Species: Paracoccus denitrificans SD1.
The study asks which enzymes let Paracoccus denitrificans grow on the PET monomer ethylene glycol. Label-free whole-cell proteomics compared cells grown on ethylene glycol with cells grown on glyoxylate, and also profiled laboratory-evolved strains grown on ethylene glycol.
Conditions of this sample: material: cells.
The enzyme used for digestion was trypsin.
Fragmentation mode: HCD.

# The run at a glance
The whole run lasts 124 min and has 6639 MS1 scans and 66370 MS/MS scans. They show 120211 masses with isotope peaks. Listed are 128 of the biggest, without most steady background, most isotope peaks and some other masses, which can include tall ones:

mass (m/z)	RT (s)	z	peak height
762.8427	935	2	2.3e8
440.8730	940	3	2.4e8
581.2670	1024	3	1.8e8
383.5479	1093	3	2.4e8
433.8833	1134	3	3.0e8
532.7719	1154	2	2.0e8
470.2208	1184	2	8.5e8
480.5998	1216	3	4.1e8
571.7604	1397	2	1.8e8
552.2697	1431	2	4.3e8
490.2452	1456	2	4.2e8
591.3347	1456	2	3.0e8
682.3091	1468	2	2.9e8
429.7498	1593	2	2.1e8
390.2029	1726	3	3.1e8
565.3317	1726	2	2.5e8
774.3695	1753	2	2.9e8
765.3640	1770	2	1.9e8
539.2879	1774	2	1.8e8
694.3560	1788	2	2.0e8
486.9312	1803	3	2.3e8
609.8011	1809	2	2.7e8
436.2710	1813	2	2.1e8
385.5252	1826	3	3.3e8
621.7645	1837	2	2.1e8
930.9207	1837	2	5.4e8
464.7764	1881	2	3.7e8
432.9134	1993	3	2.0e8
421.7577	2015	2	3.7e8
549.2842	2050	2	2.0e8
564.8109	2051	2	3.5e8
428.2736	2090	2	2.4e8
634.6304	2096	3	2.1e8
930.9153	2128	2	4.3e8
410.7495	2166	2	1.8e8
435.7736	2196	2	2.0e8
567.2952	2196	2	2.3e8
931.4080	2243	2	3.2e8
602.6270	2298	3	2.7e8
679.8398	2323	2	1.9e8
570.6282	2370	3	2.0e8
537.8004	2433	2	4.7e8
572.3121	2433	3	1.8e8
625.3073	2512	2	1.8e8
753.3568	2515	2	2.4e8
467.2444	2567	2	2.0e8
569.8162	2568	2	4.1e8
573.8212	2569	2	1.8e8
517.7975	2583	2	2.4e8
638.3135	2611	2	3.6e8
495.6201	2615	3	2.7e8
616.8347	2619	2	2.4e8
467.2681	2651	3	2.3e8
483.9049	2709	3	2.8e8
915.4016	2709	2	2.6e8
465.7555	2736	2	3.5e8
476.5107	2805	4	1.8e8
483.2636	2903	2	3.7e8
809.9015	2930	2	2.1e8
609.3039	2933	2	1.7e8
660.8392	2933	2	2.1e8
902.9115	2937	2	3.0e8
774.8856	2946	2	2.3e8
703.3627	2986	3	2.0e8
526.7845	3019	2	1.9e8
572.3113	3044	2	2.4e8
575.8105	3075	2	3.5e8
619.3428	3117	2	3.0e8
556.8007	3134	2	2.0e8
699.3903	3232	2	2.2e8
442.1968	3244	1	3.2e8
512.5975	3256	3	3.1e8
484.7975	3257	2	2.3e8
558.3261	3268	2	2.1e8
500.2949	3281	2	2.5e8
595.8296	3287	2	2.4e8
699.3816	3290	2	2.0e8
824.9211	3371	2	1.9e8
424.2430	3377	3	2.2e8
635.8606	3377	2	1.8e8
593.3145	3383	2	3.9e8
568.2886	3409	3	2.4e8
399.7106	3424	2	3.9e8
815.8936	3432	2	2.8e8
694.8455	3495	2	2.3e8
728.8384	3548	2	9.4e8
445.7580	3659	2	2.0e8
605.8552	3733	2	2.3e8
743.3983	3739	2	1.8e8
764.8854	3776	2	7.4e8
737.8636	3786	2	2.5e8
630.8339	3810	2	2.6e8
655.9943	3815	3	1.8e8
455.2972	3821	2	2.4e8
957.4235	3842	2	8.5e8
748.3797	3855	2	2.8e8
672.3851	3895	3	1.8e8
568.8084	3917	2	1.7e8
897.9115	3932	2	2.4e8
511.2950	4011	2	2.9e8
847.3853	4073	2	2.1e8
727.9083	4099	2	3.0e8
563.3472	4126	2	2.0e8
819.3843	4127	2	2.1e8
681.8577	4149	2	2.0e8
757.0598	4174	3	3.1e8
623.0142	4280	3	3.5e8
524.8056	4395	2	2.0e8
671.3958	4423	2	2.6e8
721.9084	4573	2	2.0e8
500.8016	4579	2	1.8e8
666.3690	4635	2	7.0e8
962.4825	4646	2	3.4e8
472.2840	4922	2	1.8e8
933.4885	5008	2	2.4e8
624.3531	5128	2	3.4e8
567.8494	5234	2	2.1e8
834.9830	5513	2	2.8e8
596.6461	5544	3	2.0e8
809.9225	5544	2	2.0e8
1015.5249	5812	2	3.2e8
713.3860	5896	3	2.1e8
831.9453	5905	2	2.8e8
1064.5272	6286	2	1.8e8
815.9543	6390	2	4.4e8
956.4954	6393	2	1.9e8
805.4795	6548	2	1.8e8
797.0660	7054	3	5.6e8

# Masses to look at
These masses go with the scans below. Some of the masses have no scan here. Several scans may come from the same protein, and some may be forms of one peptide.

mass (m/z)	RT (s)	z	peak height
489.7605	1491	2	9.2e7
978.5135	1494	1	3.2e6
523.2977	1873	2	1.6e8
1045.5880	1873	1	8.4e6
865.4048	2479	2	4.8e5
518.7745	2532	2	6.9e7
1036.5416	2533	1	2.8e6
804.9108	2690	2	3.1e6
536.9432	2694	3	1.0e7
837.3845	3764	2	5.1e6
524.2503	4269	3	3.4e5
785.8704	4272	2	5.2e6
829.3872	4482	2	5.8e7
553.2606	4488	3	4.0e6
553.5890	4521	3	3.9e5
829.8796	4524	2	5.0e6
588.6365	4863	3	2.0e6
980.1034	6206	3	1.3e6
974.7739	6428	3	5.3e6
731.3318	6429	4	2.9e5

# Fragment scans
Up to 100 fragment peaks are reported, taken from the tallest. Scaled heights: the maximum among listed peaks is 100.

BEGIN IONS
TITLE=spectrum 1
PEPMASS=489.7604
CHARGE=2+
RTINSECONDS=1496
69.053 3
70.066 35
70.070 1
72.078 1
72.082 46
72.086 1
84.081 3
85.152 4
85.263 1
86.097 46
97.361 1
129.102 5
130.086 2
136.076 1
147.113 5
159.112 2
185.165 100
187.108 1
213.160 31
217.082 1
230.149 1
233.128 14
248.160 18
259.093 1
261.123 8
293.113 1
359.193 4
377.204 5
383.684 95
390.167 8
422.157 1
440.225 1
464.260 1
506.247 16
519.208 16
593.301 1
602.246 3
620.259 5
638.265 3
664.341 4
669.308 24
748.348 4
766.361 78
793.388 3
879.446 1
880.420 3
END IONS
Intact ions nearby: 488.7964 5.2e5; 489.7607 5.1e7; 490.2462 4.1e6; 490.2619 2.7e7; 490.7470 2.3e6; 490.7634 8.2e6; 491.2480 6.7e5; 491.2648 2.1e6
Ions assigned:
m/z 70.066: immonium P
m/z 72.082: immonium V
m/z 84.081: immonium K-NH3
m/z 86.097: immonium L/I
m/z 129.102: y1-H2O
m/z 130.086: y1-NH3
m/z 136.076: immonium Y
m/z 147.113: y1
m/z 185.165: a2
m/z 213.160: b2
m/z 230.149: y2-H2O
m/z 233.128: internal PY-CO
m/z 248.160: y2
m/z 259.093: internal EE
m/z 261.123: internal PY
m/z 293.113: internal YE
m/z 359.193: y3-H2O
m/z 377.204: y3
m/z 383.684: y6^2
m/z 390.167: internal PYE
m/z 422.157: internal YEE
m/z 440.225: y7^2
m/z 506.247: y4
m/z 519.208: internal PYEE
m/z 620.259: internal PYEET
m/z 669.308: y5
m/z 748.348: y6-H2O
m/z 766.361: y6
m/z 879.446: y7
Leading candidate: VLPYEETK
How sure: confident, 99%
Probably mixed in: VSEAEAFAR, charge 2, m/z 490.25; its peaks: b2 187.108, y4 464.260, y5 593.301, y6 664.341, y7 793.388, y8 880.420

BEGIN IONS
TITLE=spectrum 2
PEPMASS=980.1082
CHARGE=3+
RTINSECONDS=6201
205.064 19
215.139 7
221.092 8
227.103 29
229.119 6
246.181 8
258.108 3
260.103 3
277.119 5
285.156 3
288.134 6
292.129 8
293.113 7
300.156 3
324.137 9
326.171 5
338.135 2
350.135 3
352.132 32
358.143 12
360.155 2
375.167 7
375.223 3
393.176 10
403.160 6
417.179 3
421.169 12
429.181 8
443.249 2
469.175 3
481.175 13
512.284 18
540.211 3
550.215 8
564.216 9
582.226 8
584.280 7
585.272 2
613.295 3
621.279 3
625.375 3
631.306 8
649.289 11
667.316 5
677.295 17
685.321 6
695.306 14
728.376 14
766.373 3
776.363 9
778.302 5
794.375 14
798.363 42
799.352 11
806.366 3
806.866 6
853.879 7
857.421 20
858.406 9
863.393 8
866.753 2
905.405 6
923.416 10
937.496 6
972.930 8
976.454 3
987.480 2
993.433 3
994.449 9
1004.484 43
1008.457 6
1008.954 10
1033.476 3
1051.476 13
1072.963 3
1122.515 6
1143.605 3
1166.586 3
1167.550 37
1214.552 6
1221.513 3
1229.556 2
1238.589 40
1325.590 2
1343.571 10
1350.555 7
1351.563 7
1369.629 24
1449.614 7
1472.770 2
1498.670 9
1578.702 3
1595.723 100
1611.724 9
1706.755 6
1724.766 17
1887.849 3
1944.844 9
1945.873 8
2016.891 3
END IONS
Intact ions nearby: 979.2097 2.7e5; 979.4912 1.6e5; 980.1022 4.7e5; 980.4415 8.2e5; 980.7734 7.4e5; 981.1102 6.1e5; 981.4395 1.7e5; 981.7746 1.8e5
Ions assigned:
m/z 205.064: b2
m/z 215.139: internal TL
m/z 221.092: internal GY
m/z 227.103: internal EP
m/z 229.119: internal VE
m/z 246.181: y2
m/z 258.108: internal EAG
m/z 277.119: internal FE
m/z 288.134: b3-CH4SO
m/z 292.129: internal AGY
m/z 293.113: internal YE
m/z 300.156: internal VEA
m/z 324.137: a3
m/z 350.135: internal GYE
m/z 352.132: b3
m/z 358.143: internal PEM
m/z 375.223: y3
m/z 417.179: b4-CH4SO
m/z 421.169: internal EAGY
m/z 429.181: internal PEMA
m/z 443.249: internal ETLV
m/z 481.175: b4
m/z 512.284: y4
m/z 564.216: b5-H2O
m/z 582.226: b5
m/z 584.280: y9^2
m/z 631.306: b6-CH4SO
m/z 667.316: a6
m/z 677.295: b6-H2O
m/z 685.321: y11^2
m/z 695.306: b6
m/z 728.376: y6
m/z 776.363: b7-H2O
m/z 794.375: b7
m/z 798.363: y13^2
m/z 853.879: y14-H2O^2
m/z 857.421: y7
m/z 905.405: b8-H2O
m/z 923.416: b8
m/z 972.930: y16^2
m/z 976.454: b9-H2O
m/z 987.480: b10-CH4SO
m/z 994.449: b9
m/z 1004.484: y8
m/z 1008.457: y17^2
m/z 1008.954: y17^2 M+1
m/z 1033.476: b10-H2O
m/z 1051.476: b10
m/z 1072.963: y18^2
m/z 1122.515: y19^2
m/z 1167.550: y9
m/z 1214.552: b11
m/z 1229.556: y21^2
m/z 1238.589: y10
m/z 1343.571: b12
m/z 1369.629: y11
m/z 1498.670: y12
m/z 1578.702: y13-NH3
m/z 1595.723: y13
m/z 1706.755: y14-H2O
m/z 1724.766: y14
m/z 1944.844: y16
Leading candidate: M[+15.9949]GFETLVEAGYEPEMAYFECLHEVK
How sure: probable, 90%

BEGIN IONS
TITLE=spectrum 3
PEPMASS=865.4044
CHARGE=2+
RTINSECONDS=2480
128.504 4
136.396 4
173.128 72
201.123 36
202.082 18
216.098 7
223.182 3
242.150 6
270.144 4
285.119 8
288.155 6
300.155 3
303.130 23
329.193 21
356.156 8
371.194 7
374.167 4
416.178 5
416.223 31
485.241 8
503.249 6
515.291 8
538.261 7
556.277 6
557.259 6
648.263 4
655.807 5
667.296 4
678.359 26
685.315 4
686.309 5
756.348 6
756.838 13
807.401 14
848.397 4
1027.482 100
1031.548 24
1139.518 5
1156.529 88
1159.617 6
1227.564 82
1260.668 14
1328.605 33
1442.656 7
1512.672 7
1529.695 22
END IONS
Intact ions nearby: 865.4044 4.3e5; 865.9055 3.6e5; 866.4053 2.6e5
Ions assigned:
m/z 173.128: a2
m/z 201.123: b2
m/z 202.082: internal SN
m/z 216.098: internal NT
m/z 270.144: b3-H2O
m/z 285.119: internal SNT-H2O
m/z 288.155: b3
m/z 303.130: internal SNT
m/z 329.193: y3
m/z 374.167: internal SNTA
m/z 416.178: internal NTAE
m/z 416.223: y4
m/z 485.241: b5-H2O
m/z 503.249: b5
m/z 515.291: y5
m/z 556.277: b6-H2O
m/z 557.259: b6-NH3
m/z 655.807: y12-H2O^2
m/z 678.359: y6
m/z 685.315: b7-H2O
m/z 756.348: y14-H2O^2
m/z 756.838: y14-NH3^2
m/z 807.401: y7
m/z 1027.482: y9
m/z 1156.529: y10
m/z 1227.564: y11
m/z 1328.605: y12
m/z 1442.656: y13
m/z 1512.672: y14-NH3
m/z 1529.695: y14
Leading candidate: SISNTAEYGEYVSGPR
How sure: confident, 99%

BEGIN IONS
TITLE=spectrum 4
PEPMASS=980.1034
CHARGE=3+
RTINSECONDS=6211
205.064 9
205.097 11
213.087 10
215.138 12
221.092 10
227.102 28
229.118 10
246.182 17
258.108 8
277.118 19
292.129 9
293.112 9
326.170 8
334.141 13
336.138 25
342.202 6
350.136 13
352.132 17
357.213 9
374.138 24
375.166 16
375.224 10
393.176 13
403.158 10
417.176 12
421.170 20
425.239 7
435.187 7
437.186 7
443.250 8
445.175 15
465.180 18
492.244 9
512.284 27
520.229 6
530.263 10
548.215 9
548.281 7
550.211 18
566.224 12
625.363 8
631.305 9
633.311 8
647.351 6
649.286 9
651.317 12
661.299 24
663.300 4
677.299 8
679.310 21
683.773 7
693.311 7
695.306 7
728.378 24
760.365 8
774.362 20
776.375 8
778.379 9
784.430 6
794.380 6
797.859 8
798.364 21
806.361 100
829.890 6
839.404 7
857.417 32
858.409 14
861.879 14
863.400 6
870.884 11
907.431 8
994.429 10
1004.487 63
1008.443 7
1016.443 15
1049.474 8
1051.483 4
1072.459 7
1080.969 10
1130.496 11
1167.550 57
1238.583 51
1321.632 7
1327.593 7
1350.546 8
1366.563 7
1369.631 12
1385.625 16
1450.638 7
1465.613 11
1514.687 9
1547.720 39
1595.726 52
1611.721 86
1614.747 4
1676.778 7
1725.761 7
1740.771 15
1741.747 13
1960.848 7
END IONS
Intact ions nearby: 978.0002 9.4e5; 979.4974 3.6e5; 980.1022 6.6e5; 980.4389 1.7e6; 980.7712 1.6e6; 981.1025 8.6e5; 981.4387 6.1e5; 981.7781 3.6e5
Same precursor as scan 2 and at about the same time. A modification may sit on another residue here, which would move the fragments between the two sites. Recurring here: scan 2's y2, y3, y4, y6, y7, y8, y9 and y10.
Ions assigned:
m/z 205.097: internal GF
m/z 215.138: internal TL
m/z 221.092: internal GY
m/z 227.102: internal EP
m/z 229.118: internal VE
m/z 246.182: y2
m/z 258.108: internal EAG
m/z 277.118: internal FE
m/z 292.129: internal AGY
m/z 293.112: internal YE
m/z 334.141: internal GFE
m/z 336.138: b3
m/z 342.202: internal LVE
m/z 350.136: internal GYE
m/z 357.213: y3-H2O
m/z 374.138: internal PEM[+15.9949]
m/z 375.224: y3
m/z 421.170: internal EAGY
m/z 435.187: internal GFET
m/z 437.186: a4
m/z 443.250: internal ETLV
m/z 445.175: internal PEM[+15.9949]A
m/z 465.180: b4
m/z 512.284: y4
m/z 548.215: b5-H2O
m/z 566.224: b5
m/z 625.363: y5
m/z 651.317: a6
m/z 661.299: b6-H2O
m/z 679.310: b6
m/z 693.311: y11^2
m/z 728.378: y6
m/z 760.365: b7-H2O
m/z 774.362: y13-CH4SO^2
m/z 778.379: b7
m/z 797.859: y13-NH3^2
m/z 806.361: y13^2
m/z 839.404: y7-H2O
m/z 857.417: y7
m/z 861.879: y14-H2O^2
m/z 870.884: y14^2
m/z 907.431: b8
m/z 1004.487: y8
m/z 1016.443: y17^2
m/z 1072.459: y18-NH3^2
m/z 1080.969: y18^2
m/z 1130.496: y19^2
m/z 1167.550: y9
m/z 1238.583: y10
m/z 1321.632: y11-CH4SO
m/z 1327.593: b12
m/z 1385.625: y11
m/z 1514.687: y12
m/z 1547.720: y13-CH4SO
m/z 1611.721: y13
m/z 1740.771: y14
m/z 1960.848: y16
Leading candidate: MGFETLVEAGYEPEM[+15.9949]AYFECLHEVK
How sure: probable, 90%

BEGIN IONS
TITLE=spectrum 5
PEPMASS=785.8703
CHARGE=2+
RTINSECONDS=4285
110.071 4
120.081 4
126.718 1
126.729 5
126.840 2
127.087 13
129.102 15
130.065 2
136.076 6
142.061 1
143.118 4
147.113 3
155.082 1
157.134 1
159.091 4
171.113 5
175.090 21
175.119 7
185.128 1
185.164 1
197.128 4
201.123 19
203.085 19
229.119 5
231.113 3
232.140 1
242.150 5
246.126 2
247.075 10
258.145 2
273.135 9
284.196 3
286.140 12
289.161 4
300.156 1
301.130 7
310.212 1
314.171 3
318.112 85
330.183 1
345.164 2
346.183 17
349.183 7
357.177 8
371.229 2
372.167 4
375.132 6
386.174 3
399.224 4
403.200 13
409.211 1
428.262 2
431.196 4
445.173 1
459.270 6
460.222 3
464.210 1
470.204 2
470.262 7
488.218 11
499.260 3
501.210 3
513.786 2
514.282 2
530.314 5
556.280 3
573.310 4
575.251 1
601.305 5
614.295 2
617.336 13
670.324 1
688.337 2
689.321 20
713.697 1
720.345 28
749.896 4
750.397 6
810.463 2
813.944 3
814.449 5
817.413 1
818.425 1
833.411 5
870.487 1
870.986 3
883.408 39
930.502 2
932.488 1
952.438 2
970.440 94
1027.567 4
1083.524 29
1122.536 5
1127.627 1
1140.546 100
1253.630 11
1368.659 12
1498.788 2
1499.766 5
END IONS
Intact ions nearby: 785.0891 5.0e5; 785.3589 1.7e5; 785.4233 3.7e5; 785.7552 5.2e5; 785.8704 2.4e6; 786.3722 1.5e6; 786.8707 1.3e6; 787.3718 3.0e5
Ions assigned:
m/z 136.076: immonium Y
m/z 143.118: internal IG-CO
m/z 157.134: internal AI-CO
m/z 171.113: internal IG
m/z 175.090: a2
m/z 175.119: y1
m/z 185.128: internal AI
m/z 201.123: internal LS
m/z 203.085: b2
m/z 229.119: internal DI
m/z 232.140: y2
m/z 242.150: internal AIG
m/z 247.075: internal MD
m/z 258.145: internal GLS
m/z 284.196: internal IGL
m/z 286.140: internal DIG
m/z 289.161: y3
m/z 318.112: b3
m/z 346.183: y4
m/z 371.229: internal IGLS
m/z 399.224: internal DIGL
m/z 403.200: a4
m/z 431.196: b4
m/z 459.270: y5
m/z 460.222: a5
m/z 470.204: b5-H2O
m/z 488.218: b5
m/z 573.310: a6
m/z 601.305: b6
m/z 617.336: y7
m/z 670.324: b7-H2O
m/z 688.337: b7
m/z 720.345: y8
m/z 883.408: y9
m/z 952.438: y10-H2O
m/z 970.440: y10
m/z 1083.524: y11
m/z 1122.536: y12-H2O
m/z 1140.546: y12
m/z 1253.630: y13
m/z 1368.659: y14
Leading candidate: AMDIGLSYCSAIGGGR
How sure: probable, 90%

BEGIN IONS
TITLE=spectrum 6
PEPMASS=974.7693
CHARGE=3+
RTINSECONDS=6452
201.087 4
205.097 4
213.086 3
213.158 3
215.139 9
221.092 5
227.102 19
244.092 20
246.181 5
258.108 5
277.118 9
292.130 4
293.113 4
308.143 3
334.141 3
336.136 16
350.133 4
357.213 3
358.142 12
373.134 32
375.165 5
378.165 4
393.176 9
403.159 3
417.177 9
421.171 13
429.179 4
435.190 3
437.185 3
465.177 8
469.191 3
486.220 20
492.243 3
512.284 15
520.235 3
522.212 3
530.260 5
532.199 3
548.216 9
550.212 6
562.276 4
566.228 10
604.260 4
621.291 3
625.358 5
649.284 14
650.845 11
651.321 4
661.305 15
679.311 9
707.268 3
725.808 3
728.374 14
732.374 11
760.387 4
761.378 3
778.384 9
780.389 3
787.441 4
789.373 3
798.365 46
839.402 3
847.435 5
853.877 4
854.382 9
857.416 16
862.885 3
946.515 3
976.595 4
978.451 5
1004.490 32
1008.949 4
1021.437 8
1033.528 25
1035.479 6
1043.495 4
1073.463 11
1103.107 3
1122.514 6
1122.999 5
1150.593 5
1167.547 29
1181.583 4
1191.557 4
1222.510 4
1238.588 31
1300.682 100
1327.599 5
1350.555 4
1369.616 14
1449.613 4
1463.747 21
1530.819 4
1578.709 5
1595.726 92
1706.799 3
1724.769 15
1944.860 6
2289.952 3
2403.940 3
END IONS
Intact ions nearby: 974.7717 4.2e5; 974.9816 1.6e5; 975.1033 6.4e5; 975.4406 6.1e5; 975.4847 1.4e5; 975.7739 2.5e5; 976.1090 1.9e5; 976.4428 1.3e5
Relative to scan 4, the neutral mass is about 16.00 Da lighter. Recurring here: scan 4's y2, y4, y5, y6, y7, y8, y9 and y10. Moved by the same mass, divided by the ion's charge: that scan's y11 to 1369.616, y13 to 1595.726, y13^2 to 798.365, y14 to 1724.769, y14^2 to 862.885.
Ions assigned:
m/z 201.087: internal EA
m/z 205.097: internal GF
m/z 213.158: internal LV
m/z 215.139: internal TL
m/z 221.092: internal GY
m/z 227.102: internal EP
m/z 246.181: y2
m/z 258.108: internal EAG
m/z 277.118: internal FE
m/z 292.130: internal AGY
m/z 293.113: internal YE
m/z 308.143: a3
m/z 334.141: internal GFE
m/z 336.136: b3
m/z 350.133: internal GYE
m/z 357.213: y3-H2O
m/z 358.142: internal PEM
m/z 378.165: internal FET
m/z 421.171: internal EAGY
m/z 429.179: internal PEMA
m/z 435.190: internal GFET
m/z 437.185: a4
m/z 465.177: b4
m/z 512.284: y4
m/z 548.216: b5-H2O
m/z 566.228: b5
m/z 625.358: y5
m/z 651.321: a6
m/z 661.305: b6-H2O
m/z 679.311: b6
m/z 728.374: y6
m/z 778.384: b7
m/z 789.373: y13-H2O^2
m/z 798.365: y13^2
m/z 839.402: y7-H2O
m/z 853.877: y14-H2O^2
m/z 854.382: y14-NH3^2
m/z 857.416: y7
m/z 862.885: y14^2
m/z 978.451: b9
m/z 1004.490: y8
m/z 1035.479: b10
m/z 1122.514: y19^2
m/z 1167.547: y9
m/z 1238.588: y10
m/z 1327.599: b12
m/z 1369.616: y11
m/z 1578.709: y13-NH3
m/z 1595.726: y13
m/z 1724.769: y14
m/z 1944.860: y16
Leading candidate: MGFETLVEAGYEPEMAYFECLHEVK
How sure: probable, 90%

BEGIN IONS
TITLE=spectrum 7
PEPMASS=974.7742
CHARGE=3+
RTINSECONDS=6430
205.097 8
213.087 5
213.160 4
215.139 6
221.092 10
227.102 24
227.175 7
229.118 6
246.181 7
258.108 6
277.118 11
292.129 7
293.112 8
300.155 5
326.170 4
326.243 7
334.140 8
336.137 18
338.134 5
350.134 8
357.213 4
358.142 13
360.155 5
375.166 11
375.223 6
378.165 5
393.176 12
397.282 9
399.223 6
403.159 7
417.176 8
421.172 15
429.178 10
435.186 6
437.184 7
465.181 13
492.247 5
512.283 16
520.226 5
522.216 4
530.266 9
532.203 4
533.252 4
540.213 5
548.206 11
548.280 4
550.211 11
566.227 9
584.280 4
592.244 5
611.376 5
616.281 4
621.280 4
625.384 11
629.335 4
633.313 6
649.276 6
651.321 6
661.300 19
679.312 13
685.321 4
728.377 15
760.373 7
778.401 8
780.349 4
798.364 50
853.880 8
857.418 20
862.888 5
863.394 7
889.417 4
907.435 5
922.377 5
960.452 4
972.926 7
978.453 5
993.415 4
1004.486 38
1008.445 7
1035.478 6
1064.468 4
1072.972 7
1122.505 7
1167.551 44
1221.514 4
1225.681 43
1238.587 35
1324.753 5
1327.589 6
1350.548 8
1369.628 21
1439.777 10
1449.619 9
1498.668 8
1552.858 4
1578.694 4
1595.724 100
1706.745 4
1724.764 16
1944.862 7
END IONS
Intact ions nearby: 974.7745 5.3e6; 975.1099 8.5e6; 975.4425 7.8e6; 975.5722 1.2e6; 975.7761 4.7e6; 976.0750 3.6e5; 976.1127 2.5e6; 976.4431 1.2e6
Same precursor as scan 6 and at about the same time. Shared peaks include scan 6's y10, y11, y13, y13^2, y14, y14^2, y16 and y19^2.
Ions assigned:
m/z 205.097: internal GF
m/z 213.160: internal LV
m/z 215.139: internal TL
m/z 221.092: internal GY
m/z 227.102: internal EP
m/z 229.118: internal VE
m/z 246.181: y2
m/z 258.108: internal EAG
m/z 277.118: internal FE
m/z 292.129: internal AGY
m/z 293.112: internal YE
m/z 300.155: internal VEA
m/z 334.140: internal GFE
m/z 336.137: b3
m/z 350.134: internal GYE
m/z 357.213: y3-H2O
m/z 358.142: internal PEM
m/z 360.155: internal FET-H2O
m/z 375.223: y3
m/z 378.165: internal FET
m/z 421.172: internal EAGY
m/z 429.178: internal PEMA
m/z 435.186: internal GFET
m/z 437.184: a4
m/z 465.181: b4
m/z 512.283: y4
m/z 566.227: b5
m/z 584.280: y9^2
m/z 592.244: internal PEMAY
m/z 651.321: a6
m/z 661.300: b6-H2O
m/z 679.312: b6
m/z 685.321: y11^2
m/z 728.377: y6
m/z 760.373: b7-H2O
m/z 798.364: y13^2
m/z 853.880: y14-H2O^2
m/z 857.418: y7
m/z 862.888: y14^2
m/z 863.394: y14^2 M+1
m/z 889.417: b8-H2O
m/z 960.452: b9-H2O
m/z 972.926: y16^2
m/z 978.453: b9
m/z 1004.486: y8
m/z 1008.445: y17^2
m/z 1035.478: b10
m/z 1072.972: y18^2
m/z 1122.505: y19^2
m/z 1167.551: y9
m/z 1238.587: y10
m/z 1327.589: b12
m/z 1369.628: y11
m/z 1498.668: y12
m/z 1578.694: y13-NH3
m/z 1595.724: y13
m/z 1706.745: y14-H2O
m/z 1724.764: y14
m/z 1944.862: y16
Leading candidate: MGFETLVEAGYEPEMAYFECLHEVK
How sure: probable, 90%

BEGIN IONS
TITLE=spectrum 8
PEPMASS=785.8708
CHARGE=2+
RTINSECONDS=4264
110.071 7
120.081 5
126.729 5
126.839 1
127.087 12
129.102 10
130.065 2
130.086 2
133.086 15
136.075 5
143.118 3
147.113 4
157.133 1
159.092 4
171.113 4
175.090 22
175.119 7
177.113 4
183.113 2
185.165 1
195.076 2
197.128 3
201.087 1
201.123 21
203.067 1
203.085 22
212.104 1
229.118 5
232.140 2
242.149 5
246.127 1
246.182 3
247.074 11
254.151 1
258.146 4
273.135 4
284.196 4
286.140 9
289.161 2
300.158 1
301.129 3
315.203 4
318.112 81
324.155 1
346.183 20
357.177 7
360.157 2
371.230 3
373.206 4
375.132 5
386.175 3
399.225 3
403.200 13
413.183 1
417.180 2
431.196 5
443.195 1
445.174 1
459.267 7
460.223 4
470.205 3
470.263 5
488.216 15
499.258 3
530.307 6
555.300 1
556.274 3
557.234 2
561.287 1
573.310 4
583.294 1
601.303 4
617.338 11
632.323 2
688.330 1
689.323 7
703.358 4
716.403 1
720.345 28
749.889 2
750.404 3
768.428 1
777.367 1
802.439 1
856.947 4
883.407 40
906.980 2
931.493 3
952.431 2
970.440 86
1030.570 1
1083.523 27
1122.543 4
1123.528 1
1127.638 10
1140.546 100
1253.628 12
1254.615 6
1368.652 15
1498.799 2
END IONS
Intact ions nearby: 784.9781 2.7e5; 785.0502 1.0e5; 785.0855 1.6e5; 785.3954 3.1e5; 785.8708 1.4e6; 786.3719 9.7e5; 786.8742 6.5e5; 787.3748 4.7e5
Same precursor as scan 5 and at about the same time. The peaks in common include scan 5's y7, y8, y9, y10, y11, y12, y13 and y14.
Ions assigned:
m/z 136.075: immonium Y
m/z 143.118: internal IG-CO
m/z 171.113: internal IG
m/z 175.090: a2
m/z 175.119: y1
m/z 183.113: internal LS-H2O
m/z 201.123: internal LS
m/z 203.085: b2
m/z 229.118: internal DI
m/z 232.140: y2
m/z 242.149: internal AIG
m/z 247.074: internal MD
m/z 258.146: internal GLS
m/z 284.196: internal IGL
m/z 286.140: internal DIG
m/z 289.161: y3
m/z 318.112: b3
m/z 346.183: y4
m/z 360.157: internal MDI
m/z 371.230: internal IGLS
m/z 399.225: internal DIGL
m/z 403.200: a4
m/z 413.183: b4-H2O
m/z 417.180: internal MDIG
m/z 431.196: b4
m/z 459.267: y5
m/z 460.223: a5
m/z 470.205: b5-H2O
m/z 488.216: b5
m/z 530.307: y6
m/z 573.310: a6
m/z 583.294: b6-H2O
m/z 601.303: b6
m/z 617.338: y7
m/z 688.330: b7
m/z 720.345: y8
m/z 883.407: y9
m/z 952.431: y10-H2O
m/z 970.440: y10
m/z 1083.523: y11
m/z 1122.543: y12-H2O
m/z 1123.528: y12-NH3
m/z 1140.546: y12
m/z 1253.628: y13
m/z 1368.652: y14
Leading candidate: AMDIGLSYCSAIGGGR
How sure: probable, 90%

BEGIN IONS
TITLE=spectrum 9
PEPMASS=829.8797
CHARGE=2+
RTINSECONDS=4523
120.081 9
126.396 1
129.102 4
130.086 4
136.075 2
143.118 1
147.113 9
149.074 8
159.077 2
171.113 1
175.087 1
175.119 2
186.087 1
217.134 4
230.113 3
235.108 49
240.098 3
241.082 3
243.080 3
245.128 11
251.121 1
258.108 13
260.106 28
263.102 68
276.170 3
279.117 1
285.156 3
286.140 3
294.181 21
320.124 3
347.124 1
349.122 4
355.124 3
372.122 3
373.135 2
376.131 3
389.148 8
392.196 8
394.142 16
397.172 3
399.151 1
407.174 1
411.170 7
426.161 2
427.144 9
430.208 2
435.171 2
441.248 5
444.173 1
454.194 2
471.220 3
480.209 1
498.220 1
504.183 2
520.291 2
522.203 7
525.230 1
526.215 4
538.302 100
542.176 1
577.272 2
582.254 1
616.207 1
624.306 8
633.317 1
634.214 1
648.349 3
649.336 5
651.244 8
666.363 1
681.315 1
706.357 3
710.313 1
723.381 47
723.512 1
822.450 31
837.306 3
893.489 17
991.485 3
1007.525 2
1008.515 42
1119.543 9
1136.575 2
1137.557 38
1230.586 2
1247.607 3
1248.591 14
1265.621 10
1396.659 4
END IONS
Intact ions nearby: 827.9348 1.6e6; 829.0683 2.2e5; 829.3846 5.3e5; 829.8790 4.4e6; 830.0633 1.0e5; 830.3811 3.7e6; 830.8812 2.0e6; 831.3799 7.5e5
Ions assigned:
m/z 120.081: immonium F
m/z 129.102: y1-H2O
m/z 130.086: y1-NH3
m/z 143.118: internal AV-CO
m/z 147.113: y1
m/z 171.113: internal AV
m/z 186.087: internal GQ
m/z 217.134: internal PF-CO
m/z 230.113: internal QE-CO
m/z 235.108: a2
m/z 240.098: internal QE-H2O
m/z 245.128: internal PF
m/z 251.121: internal FM-CO
m/z 258.108: internal QE
m/z 260.106: internal MQ
m/z 263.102: b2
m/z 276.170: y2-H2O
m/z 279.117: internal FM
m/z 285.156: internal VGQ
m/z 286.140: internal N(deam)AV
m/z 294.181: y2
m/z 355.124: internal QEN(deam)-H2O
m/z 373.135: internal QEN(deam)
m/z 376.131: b3-H2O
m/z 389.148: internal MQE
m/z 392.196: internal PFF
m/z 394.142: b3
m/z 407.174: internal FMQ
m/z 430.208: internal GQPF
m/z 441.248: y3
m/z 444.173: internal QEN(deam)A
m/z 520.291: y4-H2O
m/z 522.203: b4
m/z 538.302: y4
m/z 624.306: y11-H2O^2
m/z 633.317: y11^2
m/z 634.214: b5-NH3
m/z 649.336: y5-NH3
m/z 651.244: b5
m/z 666.363: y5
m/z 706.357: y6-NH3
m/z 723.381: y6
m/z 822.450: y7
m/z 837.306: b7
m/z 893.489: y8
m/z 991.485: y9-NH3
m/z 1008.515: y9
m/z 1119.543: y10-H2O
m/z 1137.557: y10
m/z 1247.607: y11-H2O
m/z 1248.591: y11-NH3
m/z 1265.621: y11
m/z 1396.659: y12
Leading candidate: DFMQEN(deam)AVGQPFFK
How sure: confident, 99%

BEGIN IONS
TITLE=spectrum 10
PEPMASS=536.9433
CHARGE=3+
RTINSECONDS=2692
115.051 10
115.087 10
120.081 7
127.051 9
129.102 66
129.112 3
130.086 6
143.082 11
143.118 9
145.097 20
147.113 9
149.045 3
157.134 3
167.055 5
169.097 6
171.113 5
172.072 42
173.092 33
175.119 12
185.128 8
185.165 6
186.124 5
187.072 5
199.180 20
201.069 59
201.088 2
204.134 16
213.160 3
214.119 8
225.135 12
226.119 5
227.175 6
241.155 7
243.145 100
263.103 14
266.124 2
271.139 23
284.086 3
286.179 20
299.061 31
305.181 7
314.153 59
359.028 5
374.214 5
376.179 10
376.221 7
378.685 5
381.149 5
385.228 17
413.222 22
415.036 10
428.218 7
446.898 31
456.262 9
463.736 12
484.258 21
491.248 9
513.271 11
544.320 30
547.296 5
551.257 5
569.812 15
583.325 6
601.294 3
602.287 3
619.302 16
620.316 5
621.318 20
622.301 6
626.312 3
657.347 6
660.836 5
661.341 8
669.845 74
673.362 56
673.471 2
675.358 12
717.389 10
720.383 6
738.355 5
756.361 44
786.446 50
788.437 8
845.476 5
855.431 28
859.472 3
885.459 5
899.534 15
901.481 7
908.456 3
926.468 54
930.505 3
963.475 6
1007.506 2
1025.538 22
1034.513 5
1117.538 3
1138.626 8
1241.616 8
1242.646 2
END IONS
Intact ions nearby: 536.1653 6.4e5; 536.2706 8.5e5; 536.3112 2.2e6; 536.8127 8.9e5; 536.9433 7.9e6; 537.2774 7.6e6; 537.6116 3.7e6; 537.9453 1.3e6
Ions assigned:
m/z 115.051: b2
m/z 129.102: y1-H2O
m/z 130.086: y1-NH3
m/z 147.113: y1
m/z 172.072: b3
m/z 186.124: y2-H2O
m/z 204.134: y2
m/z 214.119: internal GGV
m/z 243.145: a4
m/z 271.139: b4
m/z 305.181: y3
m/z 314.153: internal PCL
m/z 376.221: y4
m/z 378.685: y7^2
m/z 381.149: internal HQD
m/z 413.222: internal VPCL
m/z 428.218: y8^2
m/z 463.736: y9^2
m/z 484.258: internal PCLVA
m/z 491.248: y5
m/z 513.271: y10^2
m/z 569.812: y11^2
m/z 583.325: internal PCLVAV
m/z 601.294: y6-H2O
m/z 619.302: y6
m/z 621.318: y12^2
m/z 660.836: y13-H2O^2
m/z 661.341: y13-H2O^2 M+1
m/z 669.845: y13^2
m/z 738.355: y7-H2O
m/z 756.361: y7
m/z 855.431: y8
m/z 908.456: y9-H2O
m/z 926.468: y9
m/z 1025.538: y10
m/z 1138.626: y11
m/z 1241.616: y12
Leading candidate: GGGVPCLVAVHQDATGK
How sure: probable, 90%

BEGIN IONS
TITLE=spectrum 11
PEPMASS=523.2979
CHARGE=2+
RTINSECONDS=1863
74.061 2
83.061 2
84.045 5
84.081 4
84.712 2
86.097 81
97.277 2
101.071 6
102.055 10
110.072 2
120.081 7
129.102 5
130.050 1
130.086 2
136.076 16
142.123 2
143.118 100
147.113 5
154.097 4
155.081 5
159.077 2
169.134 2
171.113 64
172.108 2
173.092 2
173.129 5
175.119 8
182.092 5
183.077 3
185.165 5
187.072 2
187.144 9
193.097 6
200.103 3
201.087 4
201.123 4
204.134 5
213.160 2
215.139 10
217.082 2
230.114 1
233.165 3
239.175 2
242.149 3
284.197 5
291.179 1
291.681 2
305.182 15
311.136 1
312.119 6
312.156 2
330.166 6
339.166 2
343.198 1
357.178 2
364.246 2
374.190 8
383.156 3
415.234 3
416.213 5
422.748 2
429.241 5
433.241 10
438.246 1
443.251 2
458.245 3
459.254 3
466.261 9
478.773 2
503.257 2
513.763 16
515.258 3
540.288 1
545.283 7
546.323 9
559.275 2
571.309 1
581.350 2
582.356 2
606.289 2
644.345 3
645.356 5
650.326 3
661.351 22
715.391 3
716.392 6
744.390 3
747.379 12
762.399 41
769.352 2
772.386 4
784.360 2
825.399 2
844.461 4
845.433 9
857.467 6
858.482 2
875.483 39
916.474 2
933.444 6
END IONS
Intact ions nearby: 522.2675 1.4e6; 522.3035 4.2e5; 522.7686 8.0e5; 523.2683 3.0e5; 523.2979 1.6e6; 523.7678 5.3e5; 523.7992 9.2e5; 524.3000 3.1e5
Ions assigned:
m/z 74.061: immonium T
m/z 84.045: immonium Q-NH3
m/z 84.081: immonium K-NH3
m/z 86.097: immonium L/I
m/z 101.071: immonium Q
m/z 129.102: y1-H2O
m/z 130.086: y1-NH3
m/z 143.118: a2
m/z 147.113: y1
m/z 159.077: internal TG
m/z 171.113: b2
m/z 185.165: internal VL-CO
m/z 187.144: internal LT-CO
m/z 204.134: y2
m/z 213.160: internal VL
m/z 215.139: internal LT
m/z 217.082: internal TD
m/z 230.114: internal QT
m/z 242.149: internal IQ
m/z 284.197: b3
m/z 305.182: y3
m/z 312.156: internal LTD-H2O
m/z 330.166: internal LTD
m/z 343.198: internal IQT
m/z 357.178: internal DIQ
m/z 415.234: y4-H2O
m/z 416.213: y4-NH3
m/z 429.241: y8-H2O^2
m/z 433.241: y4
m/z 438.246: y8^2
m/z 443.251: internal LTDI
m/z 478.773: y9-H2O^2
m/z 546.323: y5
m/z 661.351: y6
m/z 744.390: y7-H2O
m/z 762.399: y7
m/z 857.467: y8-H2O
m/z 875.483: y8
Leading candidate: AVLTDIQTGK
How sure: confident, 99%

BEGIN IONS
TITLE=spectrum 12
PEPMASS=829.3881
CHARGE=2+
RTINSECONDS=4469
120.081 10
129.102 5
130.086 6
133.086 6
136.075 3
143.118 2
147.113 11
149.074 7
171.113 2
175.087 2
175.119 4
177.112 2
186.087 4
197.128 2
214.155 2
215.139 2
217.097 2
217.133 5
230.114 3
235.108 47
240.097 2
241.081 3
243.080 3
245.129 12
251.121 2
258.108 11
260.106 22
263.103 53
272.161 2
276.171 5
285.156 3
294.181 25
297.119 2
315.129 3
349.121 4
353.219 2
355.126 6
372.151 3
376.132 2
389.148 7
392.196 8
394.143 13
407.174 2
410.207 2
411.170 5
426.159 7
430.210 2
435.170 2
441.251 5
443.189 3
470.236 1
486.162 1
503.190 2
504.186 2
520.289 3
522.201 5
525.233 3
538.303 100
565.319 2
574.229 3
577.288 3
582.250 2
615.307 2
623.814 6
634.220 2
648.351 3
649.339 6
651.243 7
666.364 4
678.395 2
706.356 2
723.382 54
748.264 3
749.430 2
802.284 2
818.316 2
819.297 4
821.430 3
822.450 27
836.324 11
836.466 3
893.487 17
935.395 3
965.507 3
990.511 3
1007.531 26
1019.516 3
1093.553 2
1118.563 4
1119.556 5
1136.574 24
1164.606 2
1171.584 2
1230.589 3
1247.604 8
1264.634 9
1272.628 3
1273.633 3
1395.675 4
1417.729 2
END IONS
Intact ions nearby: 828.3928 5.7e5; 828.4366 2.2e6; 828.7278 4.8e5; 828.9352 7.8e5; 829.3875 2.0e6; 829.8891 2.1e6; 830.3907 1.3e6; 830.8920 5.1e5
Compared with scan 9, the neutral mass is about 0.98 Da lighter. The peaks in common include that scan's y1, y2, y3, y4, y5, y6, y7 and y8. Moved by the same mass: scan 9's b7 to 836.324, y9 to 1007.531, y10 to 1136.574, y11 to 1264.634, y12 to 1395.675.
Ions assigned:
m/z 120.081: immonium F
m/z 129.102: y1-H2O
m/z 130.086: y1-NH3
m/z 143.118: internal AV-CO
m/z 147.113: y1
m/z 171.113: internal AV
m/z 186.087: internal NA
m/z 217.133: internal PF-CO
m/z 230.114: internal QE-CO
m/z 235.108: a2
m/z 240.097: internal QE-H2O
m/z 245.129: internal PF
m/z 258.108: internal QE
m/z 260.106: internal MQ
m/z 263.103: b2
m/z 276.171: y2-H2O
m/z 285.156: internal NAV
m/z 294.181: y2
m/z 297.119: internal ENA-H2O
m/z 315.129: internal ENA
m/z 372.151: internal QEN
m/z 376.132: b3-H2O
m/z 389.148: internal MQE
m/z 392.196: internal PFF
m/z 394.143: b3
m/z 407.174: internal FMQ
m/z 430.210: internal GQPF
m/z 441.251: y3
m/z 443.189: internal QENA
m/z 503.190: internal MQEN
m/z 504.186: b4-H2O
m/z 520.289: y4-H2O
m/z 522.201: b4
m/z 538.303: y4
m/z 623.814: y11-H2O^2
m/z 634.220: b5-NH3
m/z 649.339: y5-NH3
m/z 651.243: b5
m/z 666.364: y5
m/z 706.356: y6-NH3
m/z 723.382: y6
m/z 748.264: b6-NH3
m/z 818.316: b7-H2O
m/z 819.297: b7-NH3
m/z 822.450: y7
m/z 836.324: b7
m/z 893.487: y8
m/z 935.395: b8
m/z 990.511: y9-NH3
m/z 1007.531: y9
m/z 1118.563: y10-H2O
m/z 1119.556: y10-NH3
m/z 1136.574: y10
m/z 1247.604: y11-NH3
m/z 1264.634: y11
m/z 1395.675: y12
Leading candidate: DFMQENAVGQPFFK
How sure: confident, 99%

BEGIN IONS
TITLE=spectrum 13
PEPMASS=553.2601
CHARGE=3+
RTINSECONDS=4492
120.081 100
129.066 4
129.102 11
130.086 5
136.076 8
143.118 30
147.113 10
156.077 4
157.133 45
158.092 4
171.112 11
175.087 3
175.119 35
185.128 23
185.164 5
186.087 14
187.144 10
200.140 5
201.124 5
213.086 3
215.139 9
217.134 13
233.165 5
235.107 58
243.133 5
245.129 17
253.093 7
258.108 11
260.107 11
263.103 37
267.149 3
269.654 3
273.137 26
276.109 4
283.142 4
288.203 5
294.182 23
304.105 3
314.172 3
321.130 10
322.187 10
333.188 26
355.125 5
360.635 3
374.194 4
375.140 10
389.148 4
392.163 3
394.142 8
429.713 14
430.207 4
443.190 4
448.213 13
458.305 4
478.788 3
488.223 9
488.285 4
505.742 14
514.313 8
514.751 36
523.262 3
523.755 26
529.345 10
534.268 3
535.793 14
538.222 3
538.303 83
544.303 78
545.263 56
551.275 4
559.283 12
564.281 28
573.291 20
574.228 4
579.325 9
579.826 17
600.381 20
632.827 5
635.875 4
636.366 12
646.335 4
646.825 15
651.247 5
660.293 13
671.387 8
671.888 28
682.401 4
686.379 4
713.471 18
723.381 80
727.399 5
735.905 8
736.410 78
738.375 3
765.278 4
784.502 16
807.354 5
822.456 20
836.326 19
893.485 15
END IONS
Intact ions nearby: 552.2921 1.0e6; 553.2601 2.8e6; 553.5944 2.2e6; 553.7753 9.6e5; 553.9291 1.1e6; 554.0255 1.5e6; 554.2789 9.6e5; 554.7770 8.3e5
Same neutral mass as scan 12, in a different charge state and at about the same time. The peaks in common include scan 12's b5, b7, y1, y2, y4, y6, y7 and y8.
Ions assigned:
m/z 120.081: immonium F
m/z 129.102: y1-H2O
m/z 130.086: y1-NH3
m/z 147.113: y1
m/z 235.107: a2
m/z 263.103: b2
m/z 269.654: y4^2
m/z 283.142: internal GQP
m/z 294.182: y2
m/z 389.148: internal MQE
m/z 394.142: b3
m/z 430.207: internal GQPF
m/z 443.190: internal QENA
m/z 538.303: y4
m/z 632.827: y11^2
m/z 651.247: b5
m/z 723.381: y6
m/z 765.278: b6
m/z 822.456: y7
m/z 836.326: b7
m/z 893.485: y8
Leading candidate: DFMQENAVGQPFFK
How sure: confident, 99%

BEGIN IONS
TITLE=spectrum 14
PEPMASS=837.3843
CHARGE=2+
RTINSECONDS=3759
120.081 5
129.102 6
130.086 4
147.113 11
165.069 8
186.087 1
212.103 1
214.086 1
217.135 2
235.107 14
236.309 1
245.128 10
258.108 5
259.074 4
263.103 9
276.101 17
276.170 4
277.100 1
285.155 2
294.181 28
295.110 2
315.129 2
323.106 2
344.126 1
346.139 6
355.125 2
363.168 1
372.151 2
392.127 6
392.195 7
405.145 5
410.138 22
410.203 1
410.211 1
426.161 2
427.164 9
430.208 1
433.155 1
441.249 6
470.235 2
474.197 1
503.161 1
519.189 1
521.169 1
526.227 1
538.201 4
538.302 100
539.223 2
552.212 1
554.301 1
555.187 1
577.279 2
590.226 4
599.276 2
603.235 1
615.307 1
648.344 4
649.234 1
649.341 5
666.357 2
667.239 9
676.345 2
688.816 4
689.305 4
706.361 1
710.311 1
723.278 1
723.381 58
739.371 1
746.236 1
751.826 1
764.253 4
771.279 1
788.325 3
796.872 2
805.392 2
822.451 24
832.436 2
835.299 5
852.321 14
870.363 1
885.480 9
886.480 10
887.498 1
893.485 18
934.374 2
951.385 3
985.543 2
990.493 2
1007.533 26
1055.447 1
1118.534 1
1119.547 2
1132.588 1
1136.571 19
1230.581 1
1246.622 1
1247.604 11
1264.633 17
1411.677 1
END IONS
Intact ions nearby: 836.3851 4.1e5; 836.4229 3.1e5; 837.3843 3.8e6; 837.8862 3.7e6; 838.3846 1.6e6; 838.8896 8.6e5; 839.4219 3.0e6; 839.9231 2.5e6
Compared with scan 12, the neutral mass is about 15.99 Da heavier. The peaks in common include that scan's y4, y5, y6, y7, y8, y9, y10 and y11. Moved by the same mass: scan 12's b3 to 410.138, b4 to 538.201, b5 to 667.239, b7 to 852.321, b8 to 951.385.
Ions assigned:
m/z 120.081: immonium F
m/z 129.102: y1-H2O
m/z 130.086: y1-NH3
m/z 147.113: y1
m/z 186.087: internal NA
m/z 217.135: internal PF-CO
m/z 235.107: a2
m/z 245.128: internal PF
m/z 258.108: internal QE
m/z 263.103: b2
m/z 276.101: internal M(ox)Q
m/z 276.170: y2-H2O
m/z 285.155: internal NAV
m/z 294.181: y2
m/z 295.110: internal FM(ox)
m/z 315.129: internal ENA
m/z 346.139: b3-CH4SO
m/z 372.151: internal QEN
m/z 392.127: b3-H2O
m/z 392.195: internal PFF
m/z 405.145: internal M(ox)QE
m/z 410.138: b3
m/z 430.208: internal GQPF
m/z 441.249: y3
m/z 474.197: b4-CH4SO
m/z 519.189: internal M(ox)QEN
m/z 521.169: b4-NH3
m/z 538.201: b4
m/z 538.302: y4
m/z 552.212: internal FM(ox)QE
m/z 649.234: b5-H2O
m/z 649.341: y5-NH3
m/z 666.357: y5
m/z 667.239: b5
m/z 706.361: y6-NH3
m/z 723.381: y6
m/z 764.253: b6-NH3
m/z 788.325: b7-CH4SO
m/z 822.451: y7
m/z 835.299: b7-NH3
m/z 852.321: b7
m/z 893.485: y8
m/z 951.385: b8
m/z 1007.533: y9
m/z 1119.547: y10-NH3
m/z 1136.571: y10
m/z 1246.622: y11-H2O
m/z 1247.604: y11-NH3
m/z 1264.633: y11
m/z 1411.677: y12
Leading candidate: DFM(ox)QENAVGQPFFK
How sure: confident, 99%

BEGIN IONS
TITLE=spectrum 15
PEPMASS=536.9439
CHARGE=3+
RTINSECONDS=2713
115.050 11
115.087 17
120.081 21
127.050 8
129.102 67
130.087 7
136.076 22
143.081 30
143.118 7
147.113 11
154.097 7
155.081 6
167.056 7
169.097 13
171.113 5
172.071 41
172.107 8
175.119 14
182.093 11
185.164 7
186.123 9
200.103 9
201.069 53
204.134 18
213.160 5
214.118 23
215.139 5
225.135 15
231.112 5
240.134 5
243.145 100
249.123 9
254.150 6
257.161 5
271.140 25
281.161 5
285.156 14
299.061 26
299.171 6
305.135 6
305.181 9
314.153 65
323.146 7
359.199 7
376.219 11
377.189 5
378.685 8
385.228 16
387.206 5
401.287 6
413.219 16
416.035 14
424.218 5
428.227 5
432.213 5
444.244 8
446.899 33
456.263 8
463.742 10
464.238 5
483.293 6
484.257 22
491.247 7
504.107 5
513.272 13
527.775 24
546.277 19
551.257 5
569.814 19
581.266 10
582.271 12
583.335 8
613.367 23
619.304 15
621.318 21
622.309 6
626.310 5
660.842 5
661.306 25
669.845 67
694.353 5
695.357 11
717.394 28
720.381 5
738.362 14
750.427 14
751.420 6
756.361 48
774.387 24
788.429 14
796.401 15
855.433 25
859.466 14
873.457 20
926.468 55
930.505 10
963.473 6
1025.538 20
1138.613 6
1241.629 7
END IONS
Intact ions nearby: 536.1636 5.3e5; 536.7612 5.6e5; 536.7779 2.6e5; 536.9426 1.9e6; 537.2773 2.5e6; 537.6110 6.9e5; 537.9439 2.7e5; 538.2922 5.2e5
The same precursor as scan 10 and at about the same time. Recurring here: that scan's y9^2, y10, y10^2, y11, y11^2, y12, y12^2 and y13^2.
Ions assigned:
m/z 115.050: b2
m/z 129.102: y1-H2O
m/z 130.087: y1-NH3
m/z 147.113: y1
m/z 172.071: b3
m/z 186.123: y2-H2O
m/z 204.134: y2
m/z 214.118: internal GGV
m/z 243.145: a4
m/z 254.150: internal GVP
m/z 271.140: b4
m/z 305.181: y3
m/z 314.153: internal PCL
m/z 376.219: y4
m/z 378.685: y7^2
m/z 387.206: internal CLVA
m/z 413.219: internal VPCL
m/z 463.742: y9^2
m/z 484.257: internal PCLVA
m/z 491.247: y5
m/z 513.272: y10^2
m/z 569.814: y11^2
m/z 619.304: y6
m/z 621.318: y12^2
m/z 660.842: y13-H2O^2
m/z 669.845: y13^2
m/z 756.361: y7
m/z 855.433: y8
m/z 926.468: y9
m/z 1025.538: y10
m/z 1138.613: y11
m/z 1241.629: y12
Leading candidate: GGGVPCLVAVHQDATGK
How sure: probable, 90%

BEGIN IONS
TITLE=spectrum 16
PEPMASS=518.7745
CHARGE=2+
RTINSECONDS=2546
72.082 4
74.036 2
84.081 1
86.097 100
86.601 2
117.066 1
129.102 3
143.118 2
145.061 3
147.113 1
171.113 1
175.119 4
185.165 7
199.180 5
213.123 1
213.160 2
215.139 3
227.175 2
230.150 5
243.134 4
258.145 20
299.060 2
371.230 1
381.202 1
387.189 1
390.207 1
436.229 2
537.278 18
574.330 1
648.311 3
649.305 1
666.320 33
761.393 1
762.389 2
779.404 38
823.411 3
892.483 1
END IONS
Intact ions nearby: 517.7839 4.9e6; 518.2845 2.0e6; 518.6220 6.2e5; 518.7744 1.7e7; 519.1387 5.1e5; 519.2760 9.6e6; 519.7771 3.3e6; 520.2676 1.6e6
Ions assigned:
m/z 86.097: immonium L/I
m/z 117.066: a2
m/z 143.118: internal GI-CO
m/z 145.061: b2
m/z 171.113: internal GI
m/z 175.119: y1
m/z 199.180: internal II-CO
m/z 215.139: internal IE-CO
m/z 227.175: internal II
m/z 230.150: a3
m/z 243.134: internal IE
m/z 258.145: b3
m/z 371.230: b4
m/z 381.202: y6-H2O^2
m/z 390.207: y6^2
m/z 436.229: y3
m/z 537.278: y4
m/z 648.311: y5-H2O
m/z 666.320: y5
m/z 761.393: y6-H2O
m/z 779.404: y6
m/z 892.483: y7
Leading candidate: SGIIETNFR
How sure: confident, 99%

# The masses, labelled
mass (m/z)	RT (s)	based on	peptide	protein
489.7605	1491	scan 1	VLPYEETK	ilvC
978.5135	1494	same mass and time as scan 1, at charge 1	VLPYEETK	ilvC
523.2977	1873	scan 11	AVLTDIQTGK	ilvC
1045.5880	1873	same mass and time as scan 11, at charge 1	AVLTDIQTGK	ilvC
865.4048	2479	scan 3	SISNTAEYGEYVSGPR	ilvC
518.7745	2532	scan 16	SGIIETNFR	ilvC
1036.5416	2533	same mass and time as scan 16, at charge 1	SGIIETNFR	ilvC
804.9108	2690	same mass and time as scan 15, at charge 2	GGGVPCLVAVHQDATGK	ilvC
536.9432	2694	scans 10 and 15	GGGVPCLVAVHQDATGK	ilvC
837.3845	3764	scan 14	DFM(ox)QENAVGQPFFK	ilvC
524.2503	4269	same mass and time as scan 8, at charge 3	AMDIGLSYCSAIGGGR	ilvC
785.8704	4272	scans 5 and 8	AMDIGLSYCSAIGGGR	ilvC
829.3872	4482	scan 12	DFMQENAVGQPFFK	ilvC
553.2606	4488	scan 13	DFMQENAVGQPFFK	ilvC
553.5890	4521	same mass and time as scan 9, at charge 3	DFMQEN(deam)AVGQPFFK	ilvC
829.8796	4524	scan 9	DFMQEN(deam)AVGQPFFK	ilvC
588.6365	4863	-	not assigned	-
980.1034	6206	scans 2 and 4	M[+15.9949]GFETLVEAGYEPEMAYFECLHEVK	ilvC
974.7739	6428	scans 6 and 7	MGFETLVEAGYEPEMAYFECLHEVK	ilvC
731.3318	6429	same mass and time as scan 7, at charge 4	MGFETLVEAGYEPEMAYFECLHEVK	ilvC

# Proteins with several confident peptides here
- Scans 1, 2, 3, 4, 5, 6, 7, 8, 9, 10, 11, 12, 13, 14, 15 and 16: 8 peptides of Ketol-acid reductoisomerase (NADP(+)) (ilvC, A1B2W3). These scans cover residues 144-185, 209-233, 250-273, 278-287 and 291-304 of its 340 residues.